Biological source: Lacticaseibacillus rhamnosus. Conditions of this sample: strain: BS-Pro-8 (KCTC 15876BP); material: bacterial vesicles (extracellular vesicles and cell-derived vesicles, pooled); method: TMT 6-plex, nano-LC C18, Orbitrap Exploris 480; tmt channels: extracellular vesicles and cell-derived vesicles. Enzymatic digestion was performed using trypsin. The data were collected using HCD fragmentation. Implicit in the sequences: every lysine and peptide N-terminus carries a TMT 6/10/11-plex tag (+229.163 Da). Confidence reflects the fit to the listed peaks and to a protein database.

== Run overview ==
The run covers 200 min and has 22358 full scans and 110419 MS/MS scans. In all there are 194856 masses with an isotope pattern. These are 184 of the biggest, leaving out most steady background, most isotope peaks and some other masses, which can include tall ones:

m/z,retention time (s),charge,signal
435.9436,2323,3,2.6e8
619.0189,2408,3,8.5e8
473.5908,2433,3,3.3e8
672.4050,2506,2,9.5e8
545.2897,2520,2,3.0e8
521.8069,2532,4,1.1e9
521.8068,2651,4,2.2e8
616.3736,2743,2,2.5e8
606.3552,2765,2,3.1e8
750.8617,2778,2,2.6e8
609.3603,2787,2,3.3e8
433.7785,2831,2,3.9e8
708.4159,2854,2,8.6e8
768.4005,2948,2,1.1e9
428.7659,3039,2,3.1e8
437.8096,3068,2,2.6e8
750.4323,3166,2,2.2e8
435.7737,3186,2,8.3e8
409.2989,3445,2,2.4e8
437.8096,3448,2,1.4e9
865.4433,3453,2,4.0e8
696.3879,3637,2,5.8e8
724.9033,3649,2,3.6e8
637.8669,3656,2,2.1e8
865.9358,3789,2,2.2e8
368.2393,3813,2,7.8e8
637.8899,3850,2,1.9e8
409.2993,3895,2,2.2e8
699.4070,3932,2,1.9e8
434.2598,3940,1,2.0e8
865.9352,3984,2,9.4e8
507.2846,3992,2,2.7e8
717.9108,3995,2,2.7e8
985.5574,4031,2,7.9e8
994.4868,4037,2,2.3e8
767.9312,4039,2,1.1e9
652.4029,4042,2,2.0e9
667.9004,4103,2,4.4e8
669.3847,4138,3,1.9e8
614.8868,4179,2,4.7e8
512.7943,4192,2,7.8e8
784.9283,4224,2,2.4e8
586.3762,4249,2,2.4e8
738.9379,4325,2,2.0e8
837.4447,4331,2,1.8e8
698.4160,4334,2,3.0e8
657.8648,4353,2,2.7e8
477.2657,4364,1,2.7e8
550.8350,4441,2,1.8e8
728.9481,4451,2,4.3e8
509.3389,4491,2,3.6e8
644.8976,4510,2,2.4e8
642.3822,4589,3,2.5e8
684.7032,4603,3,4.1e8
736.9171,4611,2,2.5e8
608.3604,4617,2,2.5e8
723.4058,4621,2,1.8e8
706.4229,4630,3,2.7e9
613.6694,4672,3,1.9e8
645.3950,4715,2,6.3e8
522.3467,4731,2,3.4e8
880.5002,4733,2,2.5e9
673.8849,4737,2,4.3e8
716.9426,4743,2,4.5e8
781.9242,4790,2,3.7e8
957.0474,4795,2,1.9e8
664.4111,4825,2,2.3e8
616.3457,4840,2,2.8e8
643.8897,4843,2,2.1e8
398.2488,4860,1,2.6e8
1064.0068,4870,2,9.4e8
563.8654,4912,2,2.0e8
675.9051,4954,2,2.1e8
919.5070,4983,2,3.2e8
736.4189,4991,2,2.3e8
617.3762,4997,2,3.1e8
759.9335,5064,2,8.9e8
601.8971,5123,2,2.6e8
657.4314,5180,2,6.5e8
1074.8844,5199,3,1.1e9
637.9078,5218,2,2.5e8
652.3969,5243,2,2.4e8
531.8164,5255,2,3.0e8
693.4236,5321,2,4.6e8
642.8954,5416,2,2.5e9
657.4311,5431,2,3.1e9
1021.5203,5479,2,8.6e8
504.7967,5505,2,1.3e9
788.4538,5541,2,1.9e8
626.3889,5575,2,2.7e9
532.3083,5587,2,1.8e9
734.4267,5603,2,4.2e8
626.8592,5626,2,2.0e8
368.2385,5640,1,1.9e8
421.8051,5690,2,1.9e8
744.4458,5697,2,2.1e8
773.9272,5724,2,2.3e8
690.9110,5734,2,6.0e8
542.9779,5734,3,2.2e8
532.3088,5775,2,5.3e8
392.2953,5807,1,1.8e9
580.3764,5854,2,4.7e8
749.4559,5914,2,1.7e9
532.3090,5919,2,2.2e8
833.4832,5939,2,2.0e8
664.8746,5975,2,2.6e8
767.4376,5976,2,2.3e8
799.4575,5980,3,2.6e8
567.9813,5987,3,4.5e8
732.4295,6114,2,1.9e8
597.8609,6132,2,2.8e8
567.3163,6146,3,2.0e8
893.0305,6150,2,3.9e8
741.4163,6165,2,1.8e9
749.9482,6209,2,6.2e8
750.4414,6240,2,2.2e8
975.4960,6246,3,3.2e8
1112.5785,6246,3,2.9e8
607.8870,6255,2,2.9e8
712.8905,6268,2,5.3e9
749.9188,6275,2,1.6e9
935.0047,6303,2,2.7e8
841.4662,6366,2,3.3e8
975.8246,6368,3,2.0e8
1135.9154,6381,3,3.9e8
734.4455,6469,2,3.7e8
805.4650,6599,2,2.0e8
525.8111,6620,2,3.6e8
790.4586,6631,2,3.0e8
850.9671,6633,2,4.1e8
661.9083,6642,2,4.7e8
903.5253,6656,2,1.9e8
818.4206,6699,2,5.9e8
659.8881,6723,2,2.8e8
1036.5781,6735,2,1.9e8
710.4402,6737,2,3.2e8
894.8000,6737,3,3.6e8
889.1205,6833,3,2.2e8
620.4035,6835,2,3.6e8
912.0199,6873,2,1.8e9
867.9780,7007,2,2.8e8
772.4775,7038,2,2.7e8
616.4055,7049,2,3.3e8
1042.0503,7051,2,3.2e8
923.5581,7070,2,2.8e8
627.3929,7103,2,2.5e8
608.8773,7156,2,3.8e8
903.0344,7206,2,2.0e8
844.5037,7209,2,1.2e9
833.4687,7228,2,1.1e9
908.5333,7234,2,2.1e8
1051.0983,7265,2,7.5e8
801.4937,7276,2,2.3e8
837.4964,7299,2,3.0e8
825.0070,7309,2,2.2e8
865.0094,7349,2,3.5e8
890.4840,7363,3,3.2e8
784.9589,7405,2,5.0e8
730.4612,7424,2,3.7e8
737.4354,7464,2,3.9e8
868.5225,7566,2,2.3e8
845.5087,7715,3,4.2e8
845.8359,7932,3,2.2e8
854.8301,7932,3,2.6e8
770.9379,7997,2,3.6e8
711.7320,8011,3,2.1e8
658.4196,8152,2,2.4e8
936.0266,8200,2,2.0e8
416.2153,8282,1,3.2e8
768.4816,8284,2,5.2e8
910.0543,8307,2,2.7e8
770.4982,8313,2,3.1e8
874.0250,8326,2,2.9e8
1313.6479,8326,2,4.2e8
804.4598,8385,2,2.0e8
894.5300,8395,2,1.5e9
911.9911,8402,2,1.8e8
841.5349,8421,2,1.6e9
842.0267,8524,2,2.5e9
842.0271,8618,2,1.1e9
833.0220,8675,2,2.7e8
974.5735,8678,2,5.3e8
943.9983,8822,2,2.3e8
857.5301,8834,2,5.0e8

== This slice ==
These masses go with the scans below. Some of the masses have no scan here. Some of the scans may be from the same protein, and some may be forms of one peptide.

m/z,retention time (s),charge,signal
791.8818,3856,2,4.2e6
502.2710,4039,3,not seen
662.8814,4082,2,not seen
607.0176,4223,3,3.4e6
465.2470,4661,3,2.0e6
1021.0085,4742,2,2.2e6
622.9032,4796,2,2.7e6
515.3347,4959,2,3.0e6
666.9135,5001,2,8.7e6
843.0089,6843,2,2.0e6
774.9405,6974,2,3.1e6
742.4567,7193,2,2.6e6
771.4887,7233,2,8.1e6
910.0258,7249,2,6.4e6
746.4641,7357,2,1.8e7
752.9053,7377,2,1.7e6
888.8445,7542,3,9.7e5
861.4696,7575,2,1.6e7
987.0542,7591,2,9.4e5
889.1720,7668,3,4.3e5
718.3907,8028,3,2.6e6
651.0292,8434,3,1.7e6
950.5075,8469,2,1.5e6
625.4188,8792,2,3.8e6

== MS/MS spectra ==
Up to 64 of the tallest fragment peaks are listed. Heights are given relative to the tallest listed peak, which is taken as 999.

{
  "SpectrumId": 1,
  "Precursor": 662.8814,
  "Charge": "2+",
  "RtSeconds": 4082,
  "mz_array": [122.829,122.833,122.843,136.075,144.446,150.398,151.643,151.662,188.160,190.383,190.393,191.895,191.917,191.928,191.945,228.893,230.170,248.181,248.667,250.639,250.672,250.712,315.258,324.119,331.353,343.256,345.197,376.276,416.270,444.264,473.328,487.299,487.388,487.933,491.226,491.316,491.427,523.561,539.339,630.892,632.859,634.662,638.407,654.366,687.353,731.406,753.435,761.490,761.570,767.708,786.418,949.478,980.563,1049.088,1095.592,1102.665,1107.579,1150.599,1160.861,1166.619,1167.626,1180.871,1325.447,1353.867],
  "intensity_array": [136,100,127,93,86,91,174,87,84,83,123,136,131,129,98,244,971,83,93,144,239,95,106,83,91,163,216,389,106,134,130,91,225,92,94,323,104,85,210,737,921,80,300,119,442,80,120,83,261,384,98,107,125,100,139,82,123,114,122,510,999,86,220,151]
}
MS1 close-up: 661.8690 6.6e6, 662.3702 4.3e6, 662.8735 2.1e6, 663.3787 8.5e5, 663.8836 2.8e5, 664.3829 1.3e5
What each peak is: 230.170 [cleaved tag]; 687.353 [b4]; 376.276 [y1]; 638.407 [y3]; 345.197 [b1]; 539.339 [y2]; 444.264 [b2]; 980.563 [y6]; 753.435 [y4]; 654.366 [parent-NH3 2+]; 949.478 [b6]; 416.270 [a2]; 786.418 [b5]; 136.075 [Imm-Y]
Likeliest peptide: DVQDVYK (99%)

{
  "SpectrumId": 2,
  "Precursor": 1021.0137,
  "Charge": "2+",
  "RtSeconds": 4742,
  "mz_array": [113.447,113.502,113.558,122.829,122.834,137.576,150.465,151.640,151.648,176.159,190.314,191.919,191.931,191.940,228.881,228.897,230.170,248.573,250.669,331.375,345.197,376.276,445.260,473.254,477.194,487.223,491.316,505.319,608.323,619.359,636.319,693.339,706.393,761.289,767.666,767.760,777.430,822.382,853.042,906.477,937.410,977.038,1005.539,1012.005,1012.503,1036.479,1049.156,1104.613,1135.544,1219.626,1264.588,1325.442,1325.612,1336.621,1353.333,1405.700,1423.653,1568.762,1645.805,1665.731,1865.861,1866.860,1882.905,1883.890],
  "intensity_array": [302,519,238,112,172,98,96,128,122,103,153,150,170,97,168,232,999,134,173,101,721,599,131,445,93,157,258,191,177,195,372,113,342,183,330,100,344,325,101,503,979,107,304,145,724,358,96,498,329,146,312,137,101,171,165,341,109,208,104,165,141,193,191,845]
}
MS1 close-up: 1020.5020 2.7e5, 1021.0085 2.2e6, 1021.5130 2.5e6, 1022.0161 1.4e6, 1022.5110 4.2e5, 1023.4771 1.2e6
What each peak is: 230.170 [cleaved tag]; 937.410 [b6]; 1012.503 [parent-NH3 2+]; 345.197 [b1]; 376.276 [y1]; 906.477 [y6]; 1104.613 [y8]; 473.254 [b2]; 636.319 [b3]; 1036.479 [b7]; 777.430 [y5]; 706.393 [y4]; 1405.700 [y11]; 1135.544 [b8]; 822.382 [b5]; 1264.588 [b9]; 1005.539 [y7]; 1568.762 [y12]; 619.359 [y3]; 505.319 [y2]; 608.323 [a3]; 1665.731 [b13]; 1219.626 [y9]; 1012.005 [parent-H2O 2+]; 445.260 [a2]; 693.339 [b4]
Likeliest peptide: DQYGEDVVEASNEK (99%)

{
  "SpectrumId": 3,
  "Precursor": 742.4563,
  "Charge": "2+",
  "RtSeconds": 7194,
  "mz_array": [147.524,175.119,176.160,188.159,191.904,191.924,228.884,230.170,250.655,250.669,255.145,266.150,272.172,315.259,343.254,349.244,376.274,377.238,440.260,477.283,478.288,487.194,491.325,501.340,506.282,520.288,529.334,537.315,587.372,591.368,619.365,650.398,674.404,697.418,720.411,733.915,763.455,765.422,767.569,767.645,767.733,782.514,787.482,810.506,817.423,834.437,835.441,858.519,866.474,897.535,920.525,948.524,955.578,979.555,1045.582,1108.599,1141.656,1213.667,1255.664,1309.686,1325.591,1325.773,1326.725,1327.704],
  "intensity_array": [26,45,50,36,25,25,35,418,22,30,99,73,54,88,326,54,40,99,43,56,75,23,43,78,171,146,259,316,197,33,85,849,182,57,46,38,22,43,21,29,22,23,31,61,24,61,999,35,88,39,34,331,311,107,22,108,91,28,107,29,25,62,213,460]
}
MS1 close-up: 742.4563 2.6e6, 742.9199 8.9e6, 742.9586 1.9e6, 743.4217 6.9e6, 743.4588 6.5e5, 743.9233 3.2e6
What each peak is: 230.170 [cleaved tag]; 343.254 [b1]; 955.578 [y7]; 529.334 [b2]; 587.372 [y3]; 674.404 [y4]; 1141.656 [y8]; 315.259 [a1]; 501.340 [a2]; 478.288 [y7 2+]; 810.506 [b5]; 697.418 [b4]; 376.274 [y1]; 897.535 [b6]; 858.519 [y6]; 787.482 [y5]; 782.514 [a5]
Likeliest peptide: LWPAISPNK (99%)
Further peaks fit a co-eluting peptide: FELTDIPPAPR (2+), giving 175.119 [y1]; 272.172 [y2]; 440.260 [y4]; 506.282 [b2]; 537.315 [y5]; 619.365 [b3]; 650.398 [y6]; 720.411 [b4]; 765.422 [y7]; 835.441 [b5]; 866.474 [y8]; 948.524 [b6]; 979.555 [y9]; 1045.582 [b7]; 1108.599 [y10]; 1213.667 [b9]

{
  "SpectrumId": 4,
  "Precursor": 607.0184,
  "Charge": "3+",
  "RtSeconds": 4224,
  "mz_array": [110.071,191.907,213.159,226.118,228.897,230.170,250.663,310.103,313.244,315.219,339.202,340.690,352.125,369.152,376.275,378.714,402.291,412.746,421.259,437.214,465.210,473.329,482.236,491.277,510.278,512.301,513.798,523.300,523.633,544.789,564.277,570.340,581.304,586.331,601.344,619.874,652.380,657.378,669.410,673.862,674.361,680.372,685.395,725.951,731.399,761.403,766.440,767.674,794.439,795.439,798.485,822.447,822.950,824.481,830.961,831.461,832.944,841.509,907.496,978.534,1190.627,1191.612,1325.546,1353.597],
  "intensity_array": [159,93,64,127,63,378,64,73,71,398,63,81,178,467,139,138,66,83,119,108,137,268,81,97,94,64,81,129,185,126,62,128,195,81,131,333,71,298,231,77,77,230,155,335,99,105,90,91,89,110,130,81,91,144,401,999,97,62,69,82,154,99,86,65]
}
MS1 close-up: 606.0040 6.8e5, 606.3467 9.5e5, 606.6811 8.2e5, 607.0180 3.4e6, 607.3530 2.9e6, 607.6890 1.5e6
What each peak is: 230.170 [cleaved tag]; 473.329 [y2]; 1190.627 [b8]; 376.275 [y1]; 601.344 [b3]
Likeliest peptide: ELENFQSIVGPK (90%)

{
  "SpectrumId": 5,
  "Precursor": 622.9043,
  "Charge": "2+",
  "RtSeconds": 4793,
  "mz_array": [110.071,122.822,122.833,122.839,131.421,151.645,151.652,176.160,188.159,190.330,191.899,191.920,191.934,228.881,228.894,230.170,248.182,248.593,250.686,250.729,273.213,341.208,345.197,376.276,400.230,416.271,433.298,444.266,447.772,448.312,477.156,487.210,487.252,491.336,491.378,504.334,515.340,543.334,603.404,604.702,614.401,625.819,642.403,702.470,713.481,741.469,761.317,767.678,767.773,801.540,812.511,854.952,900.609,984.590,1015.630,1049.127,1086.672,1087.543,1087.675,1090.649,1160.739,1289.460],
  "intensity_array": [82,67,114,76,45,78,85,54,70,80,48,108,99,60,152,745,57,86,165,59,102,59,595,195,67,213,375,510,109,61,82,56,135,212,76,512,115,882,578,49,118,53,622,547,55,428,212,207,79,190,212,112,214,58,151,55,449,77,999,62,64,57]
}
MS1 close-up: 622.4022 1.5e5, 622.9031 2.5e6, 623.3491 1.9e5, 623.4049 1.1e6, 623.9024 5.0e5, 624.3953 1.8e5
What each peak is: 543.334 [b3]; 230.170 [cleaved tag]; 642.403 [b4]; 345.197 [b1]; 603.404 [y4]; 702.470 [y5]; 504.334 [y3]; 444.266 [b2]; 741.469 [b5]; 433.298 [y2]; 900.609 [y7]; 416.271 [a2]; 812.511 [b6]; 376.276 [y1]; 801.540 [y6]; 515.340 [a3]; 713.481 [a5]
Likeliest peptide: DVVVVAGK (99%)

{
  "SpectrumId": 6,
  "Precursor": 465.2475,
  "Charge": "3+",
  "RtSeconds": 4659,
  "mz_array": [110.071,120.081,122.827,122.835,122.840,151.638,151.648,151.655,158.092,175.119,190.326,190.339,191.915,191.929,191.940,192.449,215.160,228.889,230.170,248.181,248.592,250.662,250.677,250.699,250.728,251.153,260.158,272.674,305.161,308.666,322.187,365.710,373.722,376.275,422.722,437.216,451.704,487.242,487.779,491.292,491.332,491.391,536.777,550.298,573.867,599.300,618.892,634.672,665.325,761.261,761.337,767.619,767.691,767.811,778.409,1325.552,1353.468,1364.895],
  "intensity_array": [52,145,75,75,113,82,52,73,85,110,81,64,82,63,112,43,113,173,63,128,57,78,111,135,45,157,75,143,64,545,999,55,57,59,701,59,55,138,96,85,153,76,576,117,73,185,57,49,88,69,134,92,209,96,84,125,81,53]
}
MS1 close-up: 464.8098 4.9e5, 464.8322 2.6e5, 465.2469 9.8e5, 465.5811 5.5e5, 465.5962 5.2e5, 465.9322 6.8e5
What each peak is: 322.187 [y2]; 422.722 [b5 2+]; 536.777 [b7 2+]; 308.666 [b3 2+]; 599.300 [b3-NH3]; 251.153 [b2 2+]; 120.081 [Imm-F]; 550.298 [y4]; 175.119 [y1]; 665.325 [y5]; 158.092 [y1-NH3]; 778.409 [y6]; 305.161 [y2-NH3]; 230.170 [cleaved tag]; 437.216 [y3]
Likeliest peptide: RDDIDIDFR (99%)

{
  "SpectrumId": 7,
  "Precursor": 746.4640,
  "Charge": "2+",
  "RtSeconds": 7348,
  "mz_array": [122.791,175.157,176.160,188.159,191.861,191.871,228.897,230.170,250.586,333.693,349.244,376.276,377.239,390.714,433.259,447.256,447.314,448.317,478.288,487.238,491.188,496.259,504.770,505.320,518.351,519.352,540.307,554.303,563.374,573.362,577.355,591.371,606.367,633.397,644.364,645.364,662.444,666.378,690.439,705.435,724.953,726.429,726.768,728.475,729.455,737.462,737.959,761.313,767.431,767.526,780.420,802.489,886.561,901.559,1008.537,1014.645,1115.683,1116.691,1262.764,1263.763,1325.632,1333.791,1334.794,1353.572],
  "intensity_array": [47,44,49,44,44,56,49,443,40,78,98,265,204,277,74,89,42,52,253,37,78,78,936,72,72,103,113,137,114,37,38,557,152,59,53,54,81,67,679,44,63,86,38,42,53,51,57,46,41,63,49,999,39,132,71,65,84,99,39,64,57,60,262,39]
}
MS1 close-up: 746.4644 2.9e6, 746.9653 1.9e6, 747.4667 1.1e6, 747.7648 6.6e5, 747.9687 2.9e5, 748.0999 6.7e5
What each peak is: 802.489 [y5]; 690.439 [b4]; 591.371 [b3]; 230.170 [cleaved tag]; 376.276 [y1]; 478.288 [b2]; 377.239 [b1]; 606.367 [y3]; 901.559 [y6]; 563.374 [a3]; 1116.691 [y8 isotope]; 349.244 [a1]; 1115.683 [y8]; 662.444 [a4]; 505.320 [y2]; 1014.645 [y7]; 737.959 [parent-H2O 2+ isotope]; 737.462 [parent-H2O 2+]; 705.435 [y4]; 886.561 [b6]; 573.362 [b3-H2O]
Likeliest peptide: FTLVPVTEK (99%)

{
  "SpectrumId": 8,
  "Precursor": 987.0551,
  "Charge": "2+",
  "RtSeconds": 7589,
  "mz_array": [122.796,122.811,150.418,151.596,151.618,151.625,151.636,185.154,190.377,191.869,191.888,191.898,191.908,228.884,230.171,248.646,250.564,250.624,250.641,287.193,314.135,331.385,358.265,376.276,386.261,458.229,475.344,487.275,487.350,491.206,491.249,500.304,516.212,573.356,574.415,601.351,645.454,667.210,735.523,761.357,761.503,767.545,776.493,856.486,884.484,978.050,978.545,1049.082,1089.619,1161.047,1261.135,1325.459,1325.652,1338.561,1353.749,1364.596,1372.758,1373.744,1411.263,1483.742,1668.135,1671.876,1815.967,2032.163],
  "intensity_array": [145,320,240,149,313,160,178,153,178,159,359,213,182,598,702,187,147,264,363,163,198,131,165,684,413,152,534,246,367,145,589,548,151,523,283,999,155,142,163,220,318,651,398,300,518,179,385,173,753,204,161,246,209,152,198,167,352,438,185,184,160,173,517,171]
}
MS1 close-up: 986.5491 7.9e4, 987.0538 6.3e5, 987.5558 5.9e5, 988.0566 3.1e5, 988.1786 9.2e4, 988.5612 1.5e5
What each peak is: 601.351 [b4]; 1089.619 [y8]; 230.171 [cleaved tag]; 376.276 [y1]; 500.304 [b3]; 475.344 [y2]; 573.356 [a4]; 884.484 [b6]; 386.261 [b2]; 776.493 [y5]; 978.545 [parent-NH3 2+]; 1372.758 [y10]; 856.486 [a6]; 574.415 [y3]; 314.135 [int. PTD]; 978.050 [parent-H2O 2+]; 358.265 [a2]; 287.193 [b1]; 645.454 [y4]; 516.212 [int. PTDMA]
Likeliest peptide: GVNTPWPTDMAVVK (99%)

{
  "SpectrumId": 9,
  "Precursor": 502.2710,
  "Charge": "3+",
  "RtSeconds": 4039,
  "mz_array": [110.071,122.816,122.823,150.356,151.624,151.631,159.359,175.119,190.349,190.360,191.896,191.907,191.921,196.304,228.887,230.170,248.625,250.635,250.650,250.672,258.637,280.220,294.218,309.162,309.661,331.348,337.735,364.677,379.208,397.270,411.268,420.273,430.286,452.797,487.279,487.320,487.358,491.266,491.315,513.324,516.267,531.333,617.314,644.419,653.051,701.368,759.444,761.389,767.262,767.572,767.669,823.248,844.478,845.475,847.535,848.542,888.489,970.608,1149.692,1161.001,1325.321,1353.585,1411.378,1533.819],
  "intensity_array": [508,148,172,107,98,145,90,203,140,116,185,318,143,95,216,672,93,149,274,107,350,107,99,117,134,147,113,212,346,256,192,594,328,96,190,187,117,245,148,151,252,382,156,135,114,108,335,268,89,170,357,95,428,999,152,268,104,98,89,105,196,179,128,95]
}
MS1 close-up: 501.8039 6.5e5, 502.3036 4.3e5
What each peak is: 230.170 [cleaved tag]; 110.071 [Imm-H]; 531.333 [b3]; 258.637 [y4 2+]; 379.208 [y3]; 759.444 [b5]; 430.286 [b2]; 516.267 [y4]; 364.677 [y6-H2O 2+]; 175.119 [y1]; 617.314 [y5]; 513.324 [b3-H2O]; 644.419 [b4]; 309.162 [y5 2+]; 888.489 [b6]
Likeliest peptide: TVTLDETHGFR (99%)

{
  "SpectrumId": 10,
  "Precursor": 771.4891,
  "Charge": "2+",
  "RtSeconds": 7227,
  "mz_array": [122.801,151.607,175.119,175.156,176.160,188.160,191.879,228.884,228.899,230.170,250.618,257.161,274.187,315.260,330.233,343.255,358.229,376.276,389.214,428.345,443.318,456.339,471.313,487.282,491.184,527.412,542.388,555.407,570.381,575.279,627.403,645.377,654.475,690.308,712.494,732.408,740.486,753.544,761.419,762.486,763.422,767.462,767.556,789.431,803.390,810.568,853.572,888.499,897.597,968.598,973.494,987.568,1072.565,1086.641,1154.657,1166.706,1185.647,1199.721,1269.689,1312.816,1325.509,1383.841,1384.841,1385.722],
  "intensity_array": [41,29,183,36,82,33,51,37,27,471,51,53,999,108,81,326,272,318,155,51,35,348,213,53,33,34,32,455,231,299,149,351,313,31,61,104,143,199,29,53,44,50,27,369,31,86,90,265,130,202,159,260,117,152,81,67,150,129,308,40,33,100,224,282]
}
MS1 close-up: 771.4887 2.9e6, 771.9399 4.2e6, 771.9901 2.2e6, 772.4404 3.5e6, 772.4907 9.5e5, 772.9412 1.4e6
What each peak is: 230.170 [cleaved tag]; 555.407 [b3]; 789.431 [y6]; 645.377 [y4]; 456.339 [b2]; 343.255 [b1]; 376.276 [y1]; 654.475 [b4]; 888.499 [y7]; 987.568 [y8]; 753.544 [b5]; 1086.641 [y9]; 897.597 [b7]; 1199.721 [y10]; 315.260 [a1]; 732.408 [y5]; 810.568 [b6]; 1166.706 [b10]; 762.486 [parent-H2O 2+]; 428.345 [a2]; 527.412 [a3]
Likeliest peptide: LLVVVGSPGDK (99%)
Further peaks fit a co-eluting peptide: QLVGILDADDVR (2+), giving 175.119 [y1]; 274.187 [y2]; 389.214 [y3]; 471.313 [b2]; 570.381 [b3]; 575.279 [y5]; 627.403 [b4]; 690.308 [y6]; 740.486 [b5]; 803.390 [y7]; 853.572 [b6]; 968.598 [b7]; 973.494 [y9]; 1072.565 [y10]; 1154.657 [b9]; 1185.647 [y11]; 1269.689 [b10]

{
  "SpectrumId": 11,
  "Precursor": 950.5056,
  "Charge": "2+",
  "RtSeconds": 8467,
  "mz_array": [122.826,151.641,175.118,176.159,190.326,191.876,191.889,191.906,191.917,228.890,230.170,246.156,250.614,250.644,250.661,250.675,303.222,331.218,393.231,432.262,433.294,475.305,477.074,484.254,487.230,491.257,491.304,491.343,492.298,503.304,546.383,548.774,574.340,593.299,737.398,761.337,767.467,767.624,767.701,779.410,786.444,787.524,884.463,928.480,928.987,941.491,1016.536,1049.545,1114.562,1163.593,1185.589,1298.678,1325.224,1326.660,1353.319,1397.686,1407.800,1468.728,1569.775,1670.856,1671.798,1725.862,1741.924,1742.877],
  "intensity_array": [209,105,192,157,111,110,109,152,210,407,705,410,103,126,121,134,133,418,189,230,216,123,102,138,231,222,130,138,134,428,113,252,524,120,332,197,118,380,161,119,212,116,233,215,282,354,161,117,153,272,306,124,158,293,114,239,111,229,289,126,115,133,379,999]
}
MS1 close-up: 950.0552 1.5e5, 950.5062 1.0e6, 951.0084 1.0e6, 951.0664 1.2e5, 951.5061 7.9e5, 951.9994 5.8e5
What each peak is: 230.170 [cleaved tag]; 574.340 [b4]; 503.304 [b3]; 331.218 [b1]; 246.156 [y2]; 941.491 [parent-H2O 2+]; 737.398 [b5]; 1185.589 [b9]; 1326.660 [y11]; 1569.775 [y14]; 1163.593 [y10]; 1397.686 [y12]; 884.463 [b6]; 432.262 [b2]; 1468.728 [y13]; 786.444 [y7]; 175.118 [y1]; 1016.536 [y9]; 1114.562 [b8]; 303.222 [a1]; 1725.862 [b14]; 1298.678 [b10]; 475.305 [a3]
Likeliest peptide: TTAAYFTEAILNEAR (99%)

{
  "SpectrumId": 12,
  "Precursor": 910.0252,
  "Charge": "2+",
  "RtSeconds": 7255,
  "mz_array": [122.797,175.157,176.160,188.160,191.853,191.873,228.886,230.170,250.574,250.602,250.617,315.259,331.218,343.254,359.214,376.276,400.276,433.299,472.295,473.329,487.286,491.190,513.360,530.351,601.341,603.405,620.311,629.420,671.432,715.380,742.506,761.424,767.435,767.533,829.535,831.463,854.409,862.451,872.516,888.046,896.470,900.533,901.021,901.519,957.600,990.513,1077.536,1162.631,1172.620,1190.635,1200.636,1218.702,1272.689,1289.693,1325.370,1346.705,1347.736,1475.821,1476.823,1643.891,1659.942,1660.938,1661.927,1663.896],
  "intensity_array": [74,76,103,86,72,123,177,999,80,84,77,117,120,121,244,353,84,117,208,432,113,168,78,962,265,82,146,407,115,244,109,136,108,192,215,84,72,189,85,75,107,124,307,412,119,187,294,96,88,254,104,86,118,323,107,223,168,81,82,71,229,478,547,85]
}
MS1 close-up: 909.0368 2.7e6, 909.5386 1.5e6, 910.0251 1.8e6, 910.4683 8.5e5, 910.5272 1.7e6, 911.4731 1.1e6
Same neutral mass as scan 4, in a different charge state, but 51 min later. Recurring here: that scan's b3, b8, y1 and y2.
What each peak is: 230.170 [cleaved tag]; 530.351 [y3]; 473.329 [y2]; 901.519 [parent-NH3 2+]; 629.420 [y4]; 376.276 [y1]; 1289.693 [b9]; 901.021 [parent-H2O 2+]; 1077.536 [b7]; 601.341 [b3]; 1190.635 [b8]; 359.214 [b1]; 715.380 [b4]; 1346.705 [b10]; 829.535 [y6]; 472.295 [b2]; 862.451 [b5]; 990.513 [b6]; 1347.736 [y10]; 331.218 [a1]; 957.600 [y7]; 742.506 [y5]; 1162.631 [a8]; 1172.620 [b8-H2O]; 1218.702 [y9]
Likeliest peptide: ELENFQSIVGPK (99%)

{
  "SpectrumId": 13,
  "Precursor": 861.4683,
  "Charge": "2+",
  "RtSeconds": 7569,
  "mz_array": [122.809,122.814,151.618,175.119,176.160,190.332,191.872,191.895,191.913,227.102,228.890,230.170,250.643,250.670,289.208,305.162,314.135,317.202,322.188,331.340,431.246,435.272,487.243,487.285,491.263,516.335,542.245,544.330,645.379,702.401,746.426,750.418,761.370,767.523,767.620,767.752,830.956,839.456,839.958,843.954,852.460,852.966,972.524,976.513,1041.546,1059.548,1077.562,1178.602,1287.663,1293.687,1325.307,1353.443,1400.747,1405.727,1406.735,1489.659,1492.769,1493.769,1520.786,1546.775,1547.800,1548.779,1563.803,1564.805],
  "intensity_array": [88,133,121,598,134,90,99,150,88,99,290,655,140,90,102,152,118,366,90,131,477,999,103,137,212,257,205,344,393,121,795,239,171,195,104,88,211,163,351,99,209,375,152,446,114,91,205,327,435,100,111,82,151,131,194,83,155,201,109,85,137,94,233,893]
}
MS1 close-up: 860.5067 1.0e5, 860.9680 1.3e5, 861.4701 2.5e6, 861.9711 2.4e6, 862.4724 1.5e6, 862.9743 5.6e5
What each peak is: 435.272 [y3]; 746.426 [b5]; 230.170 [cleaved tag]; 175.119 [y1]; 431.246 [b2]; 976.513 [y8]; 1287.663 [b10]; 645.379 [b4]; 852.966 [parent-H2O 2+ isotope]; 317.202 [b1]; 544.330 [b3]; 1178.602 [y10]; 516.335 [a3]; 750.418 [y6]; 852.460 [parent-H2O 2+]; 1077.562 [y9]; 542.245 [int. PESLD]; 1406.735 [y12 isotope]; 305.162 [y2-NH3]; 972.524 [b7]; 1400.747 [b11]; 1405.727 [y12]; 314.135 [int. PES]; 1041.546 [b8-H2O]; 289.208 [a1]; 227.102 [int. PE]; 1059.548 [b8]; 322.188 [y2]
Likeliest peptide: SNLTTPESLDLFR (99%)

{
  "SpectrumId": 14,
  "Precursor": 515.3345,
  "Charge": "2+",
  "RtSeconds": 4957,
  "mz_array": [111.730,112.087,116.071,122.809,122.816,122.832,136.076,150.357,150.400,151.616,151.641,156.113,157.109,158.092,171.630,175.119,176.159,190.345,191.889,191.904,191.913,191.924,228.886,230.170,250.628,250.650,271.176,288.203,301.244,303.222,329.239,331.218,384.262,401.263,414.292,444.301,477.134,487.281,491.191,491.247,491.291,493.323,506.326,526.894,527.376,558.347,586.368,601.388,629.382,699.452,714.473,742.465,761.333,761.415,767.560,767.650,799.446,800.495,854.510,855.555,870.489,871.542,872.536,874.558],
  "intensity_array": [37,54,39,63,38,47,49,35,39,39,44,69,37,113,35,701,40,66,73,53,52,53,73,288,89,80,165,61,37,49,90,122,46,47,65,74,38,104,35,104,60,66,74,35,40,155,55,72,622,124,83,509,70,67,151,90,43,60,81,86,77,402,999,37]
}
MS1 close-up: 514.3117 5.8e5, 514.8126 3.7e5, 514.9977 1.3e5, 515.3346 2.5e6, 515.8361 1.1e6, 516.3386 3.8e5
What each peak is: 175.119 [y1]; 629.382 [b4]; 742.465 [b5]; 230.170 [cleaved tag]; 271.176 [y2-NH3]; 558.347 [b3]; 699.452 [y6]; 331.218 [b1]; 158.092 [y1-NH3]; 855.555 [b6]; 714.473 [a5]; 444.301 [b2]; 506.326 [parent-H2O 2+]; 601.388 [a4]; 288.203 [y2]; 586.368 [y5]; 112.087 [Imm-R-NH3]; 303.222 [a1]; 384.262 [y3-NH3]; 157.109 [y1-H2O]
Likeliest peptide: TLNAIIR (85%)

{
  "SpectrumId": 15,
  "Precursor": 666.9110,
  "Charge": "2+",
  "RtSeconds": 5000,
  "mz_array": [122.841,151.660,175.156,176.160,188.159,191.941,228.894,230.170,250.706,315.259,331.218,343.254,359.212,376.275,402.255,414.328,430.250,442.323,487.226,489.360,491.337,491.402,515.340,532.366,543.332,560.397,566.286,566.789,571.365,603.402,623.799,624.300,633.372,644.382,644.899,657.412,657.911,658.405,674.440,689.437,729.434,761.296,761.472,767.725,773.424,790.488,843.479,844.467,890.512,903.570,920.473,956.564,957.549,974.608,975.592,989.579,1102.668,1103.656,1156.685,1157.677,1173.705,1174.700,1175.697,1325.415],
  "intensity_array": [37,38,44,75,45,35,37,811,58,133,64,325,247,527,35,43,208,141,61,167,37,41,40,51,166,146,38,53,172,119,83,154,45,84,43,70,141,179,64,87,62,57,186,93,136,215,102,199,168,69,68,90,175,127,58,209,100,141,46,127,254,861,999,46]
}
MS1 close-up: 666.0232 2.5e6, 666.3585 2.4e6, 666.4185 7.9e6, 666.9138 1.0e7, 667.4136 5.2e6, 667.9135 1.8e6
What each peak is: 230.170 [cleaved tag]; 376.275 [y1]; 359.212 [b1]; 790.488 [y5]; 430.250 [b2]; 844.467 [b6]; 957.549 [b7]; 489.360 [y2]; 543.332 [b3]; 560.397 [y3]; 657.911 [parent-H2O 2+]; 773.424 [b5]; 974.608 [y7]; 689.437 [y4]; 644.382 [b4]; 903.570 [y6]; 331.218 [a1]; 515.340 [a3]; 402.255 [a2]
Likeliest peptide: EAITEAIK (99%)

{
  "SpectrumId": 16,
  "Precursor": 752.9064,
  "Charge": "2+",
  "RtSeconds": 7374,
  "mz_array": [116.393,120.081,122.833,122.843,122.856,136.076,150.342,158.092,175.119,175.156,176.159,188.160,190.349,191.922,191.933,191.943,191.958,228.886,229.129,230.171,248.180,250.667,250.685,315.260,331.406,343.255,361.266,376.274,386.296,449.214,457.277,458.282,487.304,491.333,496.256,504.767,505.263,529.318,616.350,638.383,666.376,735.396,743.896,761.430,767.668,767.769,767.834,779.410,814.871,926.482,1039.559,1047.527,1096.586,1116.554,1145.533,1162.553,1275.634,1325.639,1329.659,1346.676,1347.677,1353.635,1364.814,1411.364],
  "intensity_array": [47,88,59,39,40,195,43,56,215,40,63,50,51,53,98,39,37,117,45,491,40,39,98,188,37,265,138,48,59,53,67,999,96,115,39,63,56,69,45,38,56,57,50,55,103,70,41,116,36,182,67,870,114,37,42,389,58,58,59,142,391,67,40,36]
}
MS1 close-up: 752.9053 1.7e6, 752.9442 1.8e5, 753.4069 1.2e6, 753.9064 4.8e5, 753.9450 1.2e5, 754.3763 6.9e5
What each peak is: 458.282 [b2]; 1047.527 [y9]; 230.171 [cleaved tag]; 1162.553 [y10]; 343.255 [b1]; 175.119 [y1]; 136.076 [Imm-Y]; 315.260 [a1]; 926.482 [b6]; 779.410 [b5]; 1096.586 [b8]; 487.304 [a3]; 120.081 [Imm-F]; 1039.559 [b7]; 158.092 [y1-NH3]; 449.214 [y4-NH3]; 743.896 [parent-H2O 2+]; 616.350 [b4]; 229.129 [y2-NH3]; 1145.533 [y10-NH3]
Likeliest peptide: IN(+0.98)GTYFIGYAR (99%)

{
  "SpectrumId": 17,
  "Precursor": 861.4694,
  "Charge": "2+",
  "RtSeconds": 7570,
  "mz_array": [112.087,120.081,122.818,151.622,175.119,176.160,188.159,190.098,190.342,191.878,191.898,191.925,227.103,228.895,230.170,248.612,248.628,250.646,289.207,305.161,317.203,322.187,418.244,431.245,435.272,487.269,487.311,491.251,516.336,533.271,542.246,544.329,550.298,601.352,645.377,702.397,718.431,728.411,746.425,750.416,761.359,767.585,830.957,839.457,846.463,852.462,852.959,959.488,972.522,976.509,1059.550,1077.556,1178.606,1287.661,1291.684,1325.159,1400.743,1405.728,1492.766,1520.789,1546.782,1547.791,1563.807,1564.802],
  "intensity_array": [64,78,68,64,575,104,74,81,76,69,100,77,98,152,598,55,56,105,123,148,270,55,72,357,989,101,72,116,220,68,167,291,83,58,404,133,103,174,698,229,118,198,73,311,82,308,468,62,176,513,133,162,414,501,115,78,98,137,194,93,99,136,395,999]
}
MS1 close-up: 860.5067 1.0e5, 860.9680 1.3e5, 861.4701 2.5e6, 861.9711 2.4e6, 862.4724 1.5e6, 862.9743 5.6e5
The same precursor as scan 13 and at about the same time. Recurring here: scan 13's y1, y2, y3, y6, y8, y9, y10 and y12.
What each peak is: 435.272 [y3]; 746.425 [b5]; 230.170 [cleaved tag]; 175.119 [y1]; 976.509 [y8]; 1287.661 [b10]; 852.959 [parent-NH3 2+]; 1178.606 [y10]; 645.377 [b4]; 431.245 [b2]; 852.462 [parent-H2O 2+]; 544.329 [b3]; 317.203 [b1]; 750.416 [y6]; 516.336 [a3]; 972.522 [b7]; 728.411 [b5-H2O]; 542.246 [int. PESLD]; 1077.556 [y9]; 305.161 [y2-NH3]; 1405.728 [y12]; 1059.550 [b8]; 289.207 [a1]; 1291.684 [y11]; 718.431 [a5]; 227.103 [int. PE]; 1400.743 [b11]; 550.298 [y4]; 120.081 [Imm-F]; 418.244 [y3-NH3]; 533.271 [y4-NH3]; 112.087 [Imm-R-NH3]; 959.488 [y8-NH3]; 322.187 [y2]
Likeliest peptide: SNLTTPESLDLFR (99%)

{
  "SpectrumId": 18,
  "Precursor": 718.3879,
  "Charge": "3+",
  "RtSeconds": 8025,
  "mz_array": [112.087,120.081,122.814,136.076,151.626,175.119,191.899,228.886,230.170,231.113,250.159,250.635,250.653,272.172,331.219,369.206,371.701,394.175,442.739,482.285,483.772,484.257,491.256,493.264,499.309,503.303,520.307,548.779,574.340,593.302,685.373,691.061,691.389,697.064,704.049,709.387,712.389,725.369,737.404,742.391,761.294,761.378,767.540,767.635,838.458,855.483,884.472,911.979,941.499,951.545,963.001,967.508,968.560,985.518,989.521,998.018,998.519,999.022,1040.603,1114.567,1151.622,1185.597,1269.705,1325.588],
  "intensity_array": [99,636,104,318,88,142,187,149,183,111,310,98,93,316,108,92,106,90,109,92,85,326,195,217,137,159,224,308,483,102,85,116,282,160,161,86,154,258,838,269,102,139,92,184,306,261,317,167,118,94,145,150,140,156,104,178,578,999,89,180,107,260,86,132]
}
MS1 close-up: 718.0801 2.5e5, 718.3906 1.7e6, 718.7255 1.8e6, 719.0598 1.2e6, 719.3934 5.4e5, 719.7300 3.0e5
Compared with scan 11, this peptide measures about 253.15 Da heavier. Recurring here: that scan's b1, b3, b4, b5, b6, b8, b9 and y1. Shifted by that mass: that scan's y2 to 499.309 (y4 here), y9 to 1269.705 (y11 here).
What each peak is: 737.404 [b5]; 120.081 [Imm-F]; 574.340 [b4]; 136.076 [Imm-Y]; 884.472 [b6]; 272.172 [y2]; 250.159 [y4 2+]; 838.458 [y7-NH3]; 742.391 [y6]; 855.483 [y7]; 1185.597 [b9]; 725.369 [y6-NH3]; 520.307 [y9 2+]; 230.170 [cleaved tag]; 1114.567 [b8]; 911.979 [y16 2+]; 503.303 [b3]; 985.518 [b7]; 712.389 [parent-H2O 3+]; 967.508 [b7-H2O]; 175.119 [y1]; 968.560 [y8]; 499.309 [y4]; 941.499 [b15 2+]; 331.219 [b1]; 1151.622 [y10-NH3]; 371.701 [y6 2+]; 112.087 [Imm-R-NH3]; 951.545 [y8-NH3]; 482.285 [y4-NH3]; 1269.705 [y11]
Likeliest peptide: TTAAYFTEAILNEARPR (99%)

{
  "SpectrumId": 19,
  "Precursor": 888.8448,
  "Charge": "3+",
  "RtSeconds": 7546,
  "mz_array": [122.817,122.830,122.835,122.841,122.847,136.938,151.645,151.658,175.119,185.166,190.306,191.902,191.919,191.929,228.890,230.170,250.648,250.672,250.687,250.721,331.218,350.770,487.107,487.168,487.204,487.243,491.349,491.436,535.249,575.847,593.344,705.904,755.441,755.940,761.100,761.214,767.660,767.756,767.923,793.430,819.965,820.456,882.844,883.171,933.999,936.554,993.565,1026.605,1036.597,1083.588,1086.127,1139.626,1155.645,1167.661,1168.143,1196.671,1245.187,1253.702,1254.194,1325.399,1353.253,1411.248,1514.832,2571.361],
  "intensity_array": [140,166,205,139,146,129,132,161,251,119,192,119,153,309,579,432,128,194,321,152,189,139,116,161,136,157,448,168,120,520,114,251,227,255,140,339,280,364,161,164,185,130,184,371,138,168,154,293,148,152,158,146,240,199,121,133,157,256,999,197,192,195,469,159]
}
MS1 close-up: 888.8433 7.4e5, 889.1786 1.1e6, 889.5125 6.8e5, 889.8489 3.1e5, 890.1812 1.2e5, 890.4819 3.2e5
What each peak is: 575.847 [b6 2+]; 1514.832 [y14]; 230.170 [cleaved tag]; 883.171 [parent-NH3 3+]; 1026.605 [y10]; 755.940 [b9 2+ isotope]; 175.119 [y1]; 705.904 [b8 2+]; 1155.645 [y11]; 755.441 [b9 2+]; 1167.661 [y19 2+]; 331.218 [b1]; 819.965 [b10 2+]; 882.844 [parent-H2O 3+]; 936.554 [y15 2+]; 793.430 [b5]; 1086.127 [y18 2+]; 1036.597 [y17 2+]; 1139.626 [b17 2+]; 933.999 [b13 2+]; 593.344 [b3]
Likeliest peptide: TYVAEKPYVEGNGLNALIVR (99%)

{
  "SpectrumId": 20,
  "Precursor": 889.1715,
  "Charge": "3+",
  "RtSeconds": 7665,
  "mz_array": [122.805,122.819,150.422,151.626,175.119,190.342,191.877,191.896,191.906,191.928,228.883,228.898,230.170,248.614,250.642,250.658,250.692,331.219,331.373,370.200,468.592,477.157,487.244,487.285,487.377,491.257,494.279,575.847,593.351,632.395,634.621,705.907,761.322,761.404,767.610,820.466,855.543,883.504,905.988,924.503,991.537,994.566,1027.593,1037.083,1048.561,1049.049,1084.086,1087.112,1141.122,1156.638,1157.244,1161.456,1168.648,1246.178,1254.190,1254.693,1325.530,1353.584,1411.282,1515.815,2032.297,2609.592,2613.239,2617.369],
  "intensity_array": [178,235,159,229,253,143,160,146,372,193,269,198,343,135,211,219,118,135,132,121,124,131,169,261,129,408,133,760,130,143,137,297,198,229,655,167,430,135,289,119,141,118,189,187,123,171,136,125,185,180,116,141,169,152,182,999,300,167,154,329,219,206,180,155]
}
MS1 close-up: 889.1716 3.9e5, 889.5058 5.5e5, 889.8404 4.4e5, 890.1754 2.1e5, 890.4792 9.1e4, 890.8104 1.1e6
Compared with scan 19, the neutral mass is about 0.98 Da heavier. The peaks in common include that scan's b1, b3, b6 2+, b8 2+ and y1. Shifted by that mass, divided by the ion's charge: that scan's y10 to 1027.593, y11 to 1156.638, y14 to 1515.815, y17 2+ to 1037.083.
What each peak is: 575.847 [b6 2+]; 855.543 [y8]; 230.170 [cleaved tag]; 1515.815 [y14]; 705.907 [b8 2+]; 905.988 [b12 2+]; 175.119 [y1]; 1027.593 [y10]; 1037.083 [y17 2+]; 1156.638 [y11]; 883.504 [parent-NH3 3+]; 331.219 [b1]; 494.279 [b2]; 593.351 [b3]
Likeliest peptide: TYVAEKPYVEGN(+0.98)GLNALIVR (90%)

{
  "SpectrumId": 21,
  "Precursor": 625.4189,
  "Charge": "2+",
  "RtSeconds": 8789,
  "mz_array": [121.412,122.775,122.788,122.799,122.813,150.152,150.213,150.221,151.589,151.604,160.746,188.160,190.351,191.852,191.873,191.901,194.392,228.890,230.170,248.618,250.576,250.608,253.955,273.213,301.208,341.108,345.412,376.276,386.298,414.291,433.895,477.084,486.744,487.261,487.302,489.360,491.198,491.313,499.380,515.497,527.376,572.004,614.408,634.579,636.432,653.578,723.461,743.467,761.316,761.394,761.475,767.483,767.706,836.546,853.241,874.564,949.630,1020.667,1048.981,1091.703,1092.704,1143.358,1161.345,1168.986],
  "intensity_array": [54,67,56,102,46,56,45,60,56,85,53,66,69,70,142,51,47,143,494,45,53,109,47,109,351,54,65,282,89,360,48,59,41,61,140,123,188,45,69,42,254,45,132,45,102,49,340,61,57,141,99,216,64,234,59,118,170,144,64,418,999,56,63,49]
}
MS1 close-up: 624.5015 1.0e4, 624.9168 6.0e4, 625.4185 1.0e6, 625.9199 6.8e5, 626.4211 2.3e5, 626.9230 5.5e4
What each peak is: 230.170 [cleaved tag]; 414.291 [b2]; 301.208 [b1]; 723.461 [y4]; 376.276 [y1]; 527.376 [b3]; 836.546 [y5]; 949.630 [y6]; 614.408 [b4]; 489.360 [y2]; 874.564 [b6]; 273.213 [a1]; 636.432 [y3]; 761.475 [b5]; 386.298 [a2]; 499.380 [a3]; 743.467 [b5-H2O]
Likeliest peptide: ALLSFLK (99%)

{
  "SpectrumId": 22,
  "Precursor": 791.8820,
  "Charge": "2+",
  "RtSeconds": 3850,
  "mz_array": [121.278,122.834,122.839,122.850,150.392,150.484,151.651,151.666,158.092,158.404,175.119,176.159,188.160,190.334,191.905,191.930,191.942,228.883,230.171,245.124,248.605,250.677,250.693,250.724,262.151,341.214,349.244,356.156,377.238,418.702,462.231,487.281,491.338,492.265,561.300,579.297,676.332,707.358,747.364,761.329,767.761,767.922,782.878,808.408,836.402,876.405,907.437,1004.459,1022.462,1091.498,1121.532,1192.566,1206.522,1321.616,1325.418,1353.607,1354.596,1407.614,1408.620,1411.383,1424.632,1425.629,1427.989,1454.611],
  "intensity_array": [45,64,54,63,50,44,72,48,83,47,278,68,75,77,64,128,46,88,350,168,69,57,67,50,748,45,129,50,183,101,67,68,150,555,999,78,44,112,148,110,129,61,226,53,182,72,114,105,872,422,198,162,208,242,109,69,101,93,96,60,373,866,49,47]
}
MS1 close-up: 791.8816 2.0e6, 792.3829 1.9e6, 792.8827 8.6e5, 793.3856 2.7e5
What each peak is: 561.300 [y5]; 1022.462 [b7]; 262.151 [y2]; 492.265 [b2]; 1091.498 [y10]; 230.171 [cleaved tag]; 175.119 [y1]; 1321.616 [b10]; 782.878 [parent-H2O 2+]; 1206.522 [y11]; 1121.532 [b8]; 377.238 [b1]; 836.402 [b5]; 245.124 [y2-NH3]; 1192.566 [b9]; 747.364 [y7]; 349.244 [a1]; 907.437 [b6]; 707.358 [b4]; 1004.459 [y9]; 158.092 [y1-NH3]; 579.297 [b3]; 876.405 [y8]; 462.231 [y4]; 808.408 [a5]; 676.332 [y6]
Likeliest peptide: FDSQEADVAESR (99%)

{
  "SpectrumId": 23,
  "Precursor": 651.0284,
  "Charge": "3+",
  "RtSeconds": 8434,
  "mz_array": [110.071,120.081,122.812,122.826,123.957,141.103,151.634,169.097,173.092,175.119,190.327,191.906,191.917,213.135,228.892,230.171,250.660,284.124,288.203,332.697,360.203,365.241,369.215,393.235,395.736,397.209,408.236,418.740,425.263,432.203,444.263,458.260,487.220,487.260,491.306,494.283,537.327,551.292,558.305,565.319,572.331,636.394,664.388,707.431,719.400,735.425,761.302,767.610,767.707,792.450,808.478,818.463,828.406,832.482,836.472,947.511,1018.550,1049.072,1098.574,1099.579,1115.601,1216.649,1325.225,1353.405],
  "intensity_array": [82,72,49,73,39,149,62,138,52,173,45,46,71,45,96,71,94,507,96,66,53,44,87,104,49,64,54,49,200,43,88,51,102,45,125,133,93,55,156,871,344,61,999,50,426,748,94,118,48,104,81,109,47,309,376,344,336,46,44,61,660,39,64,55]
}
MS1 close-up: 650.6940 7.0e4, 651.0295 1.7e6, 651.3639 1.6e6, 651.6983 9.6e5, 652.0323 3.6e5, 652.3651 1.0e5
What each peak is: 664.388 [b4]; 565.319 [b3]; 735.425 [b5]; 1115.601 [y9]; 284.124 [int. PAD]; 719.400 [y5]; 836.472 [b6]; 572.331 [y4]; 947.511 [y7]; 1018.550 [y8]; 832.482 [y6]; 425.263 [y3]; 175.119 [y1]; 558.305 [y9 2+]; 141.103 [int. PA-CO]; 169.097 [int. PA]; 494.283 [b2]; 818.463 [b6-H2O]; 393.235 [b1]; 288.203 [y2]; 537.327 [a3]; 369.215 [int. VATP]; 110.071 [Imm-H]; 808.478 [a6]; 120.081 [Imm-F]; 230.171 [cleaved tag]; 397.209 [int. PADL]; 636.394 [a4]; 1099.579 [y9-NH3 isotope]; 408.236 [y3-NH3]; 360.203 [y5 2+]; 173.092 [int. TA]; 707.431 [a5]; 213.135 [y3 2+]; 1098.574 [y9-NH3]; 365.241 [a1]; 432.203 [int. FFH]; 1216.649 [y10]
Likeliest peptide: YTAVATPADLFFHIR (99%)

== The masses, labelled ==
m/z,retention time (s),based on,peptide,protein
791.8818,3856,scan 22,FDSQEADVAESR,murE
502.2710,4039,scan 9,TVTLDETHGFR,Dyp-type peroxidase (A0A7Y7QEK1)
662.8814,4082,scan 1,DVQDVYK,Dyp-type peroxidase (A0A7Y7QEK1)
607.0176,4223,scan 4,ELENFQSIVGPK,Dyp-type peroxidase (A0A7Y7QEK1)
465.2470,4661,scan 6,RDDIDIDFR,murE
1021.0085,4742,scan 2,DQYGEDVVEASNEK,MerR family transcriptional regulator (A0AAX0JYY2)
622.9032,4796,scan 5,DVVVVAGK,murE
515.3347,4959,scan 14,TLNAIIR,MerR family transcriptional regulator (A0AAX0JYY2)
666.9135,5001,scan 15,EAITEAIK,murE
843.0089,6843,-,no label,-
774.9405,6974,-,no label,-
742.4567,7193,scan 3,LWPAISPNK,Phosphatidate cytidylyltransferase (A0AAX0K273)
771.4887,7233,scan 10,LLVVVGSPGDK,murE
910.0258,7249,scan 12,ELENFQSIVGPK,Dyp-type peroxidase (A0A7Y7QEK1)
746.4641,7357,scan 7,FTLVPVTEK,murE
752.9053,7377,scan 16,IN(+0.98)GTYFIGYAR,Dyp-type peroxidase (A0A7Y7QEK1)
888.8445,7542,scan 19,TYVAEKPYVEGNGLNALIVR,murE
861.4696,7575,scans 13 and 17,SNLTTPESLDLFR,murE
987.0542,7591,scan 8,GVNTPWPTDMAVVK,murE
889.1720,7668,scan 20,TYVAEKPYVEGN(+0.98)GLNALIVR,murE
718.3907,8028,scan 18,TTAAYFTEAILNEARPR,murE
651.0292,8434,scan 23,YTAVATPADLFFHIR,Dyp-type peroxidase (A0A7Y7QEK1)
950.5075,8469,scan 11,TTAAYFTEAILNEAR,murE
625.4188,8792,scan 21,ALLSFLK,murE

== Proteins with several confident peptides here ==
- Scans 1, 4, 9, 12, 16 and 23: 5 peptides of Dyp-type peroxidase (HWN39_03255, A0A7Y7QEK1). These scans cover residues 7-13, 84-110, 132-142 and 256-266 of its 313 residues.
- Scans 2 and 14: 2 peptides of MerR family transcriptional regulator (BWR10_11785, A0AAX0JYY2). These scans cover residues 139-152 and 243-249 of its 253 residues.
- Scans 5, 6, 7, 8, 10, 11, 13, 15, 17, 18, 19, 20, 21 and 22: 12 peptides of UDP-N-acetylmuramyl-tripeptide synthetase (murE, A0A7Y7UI80). These scans cover residues 69-88, 121-137, 159-171, 278-307, 384-390, 398-408, 465-472, 478-485 and 495-508 of its 517 residues.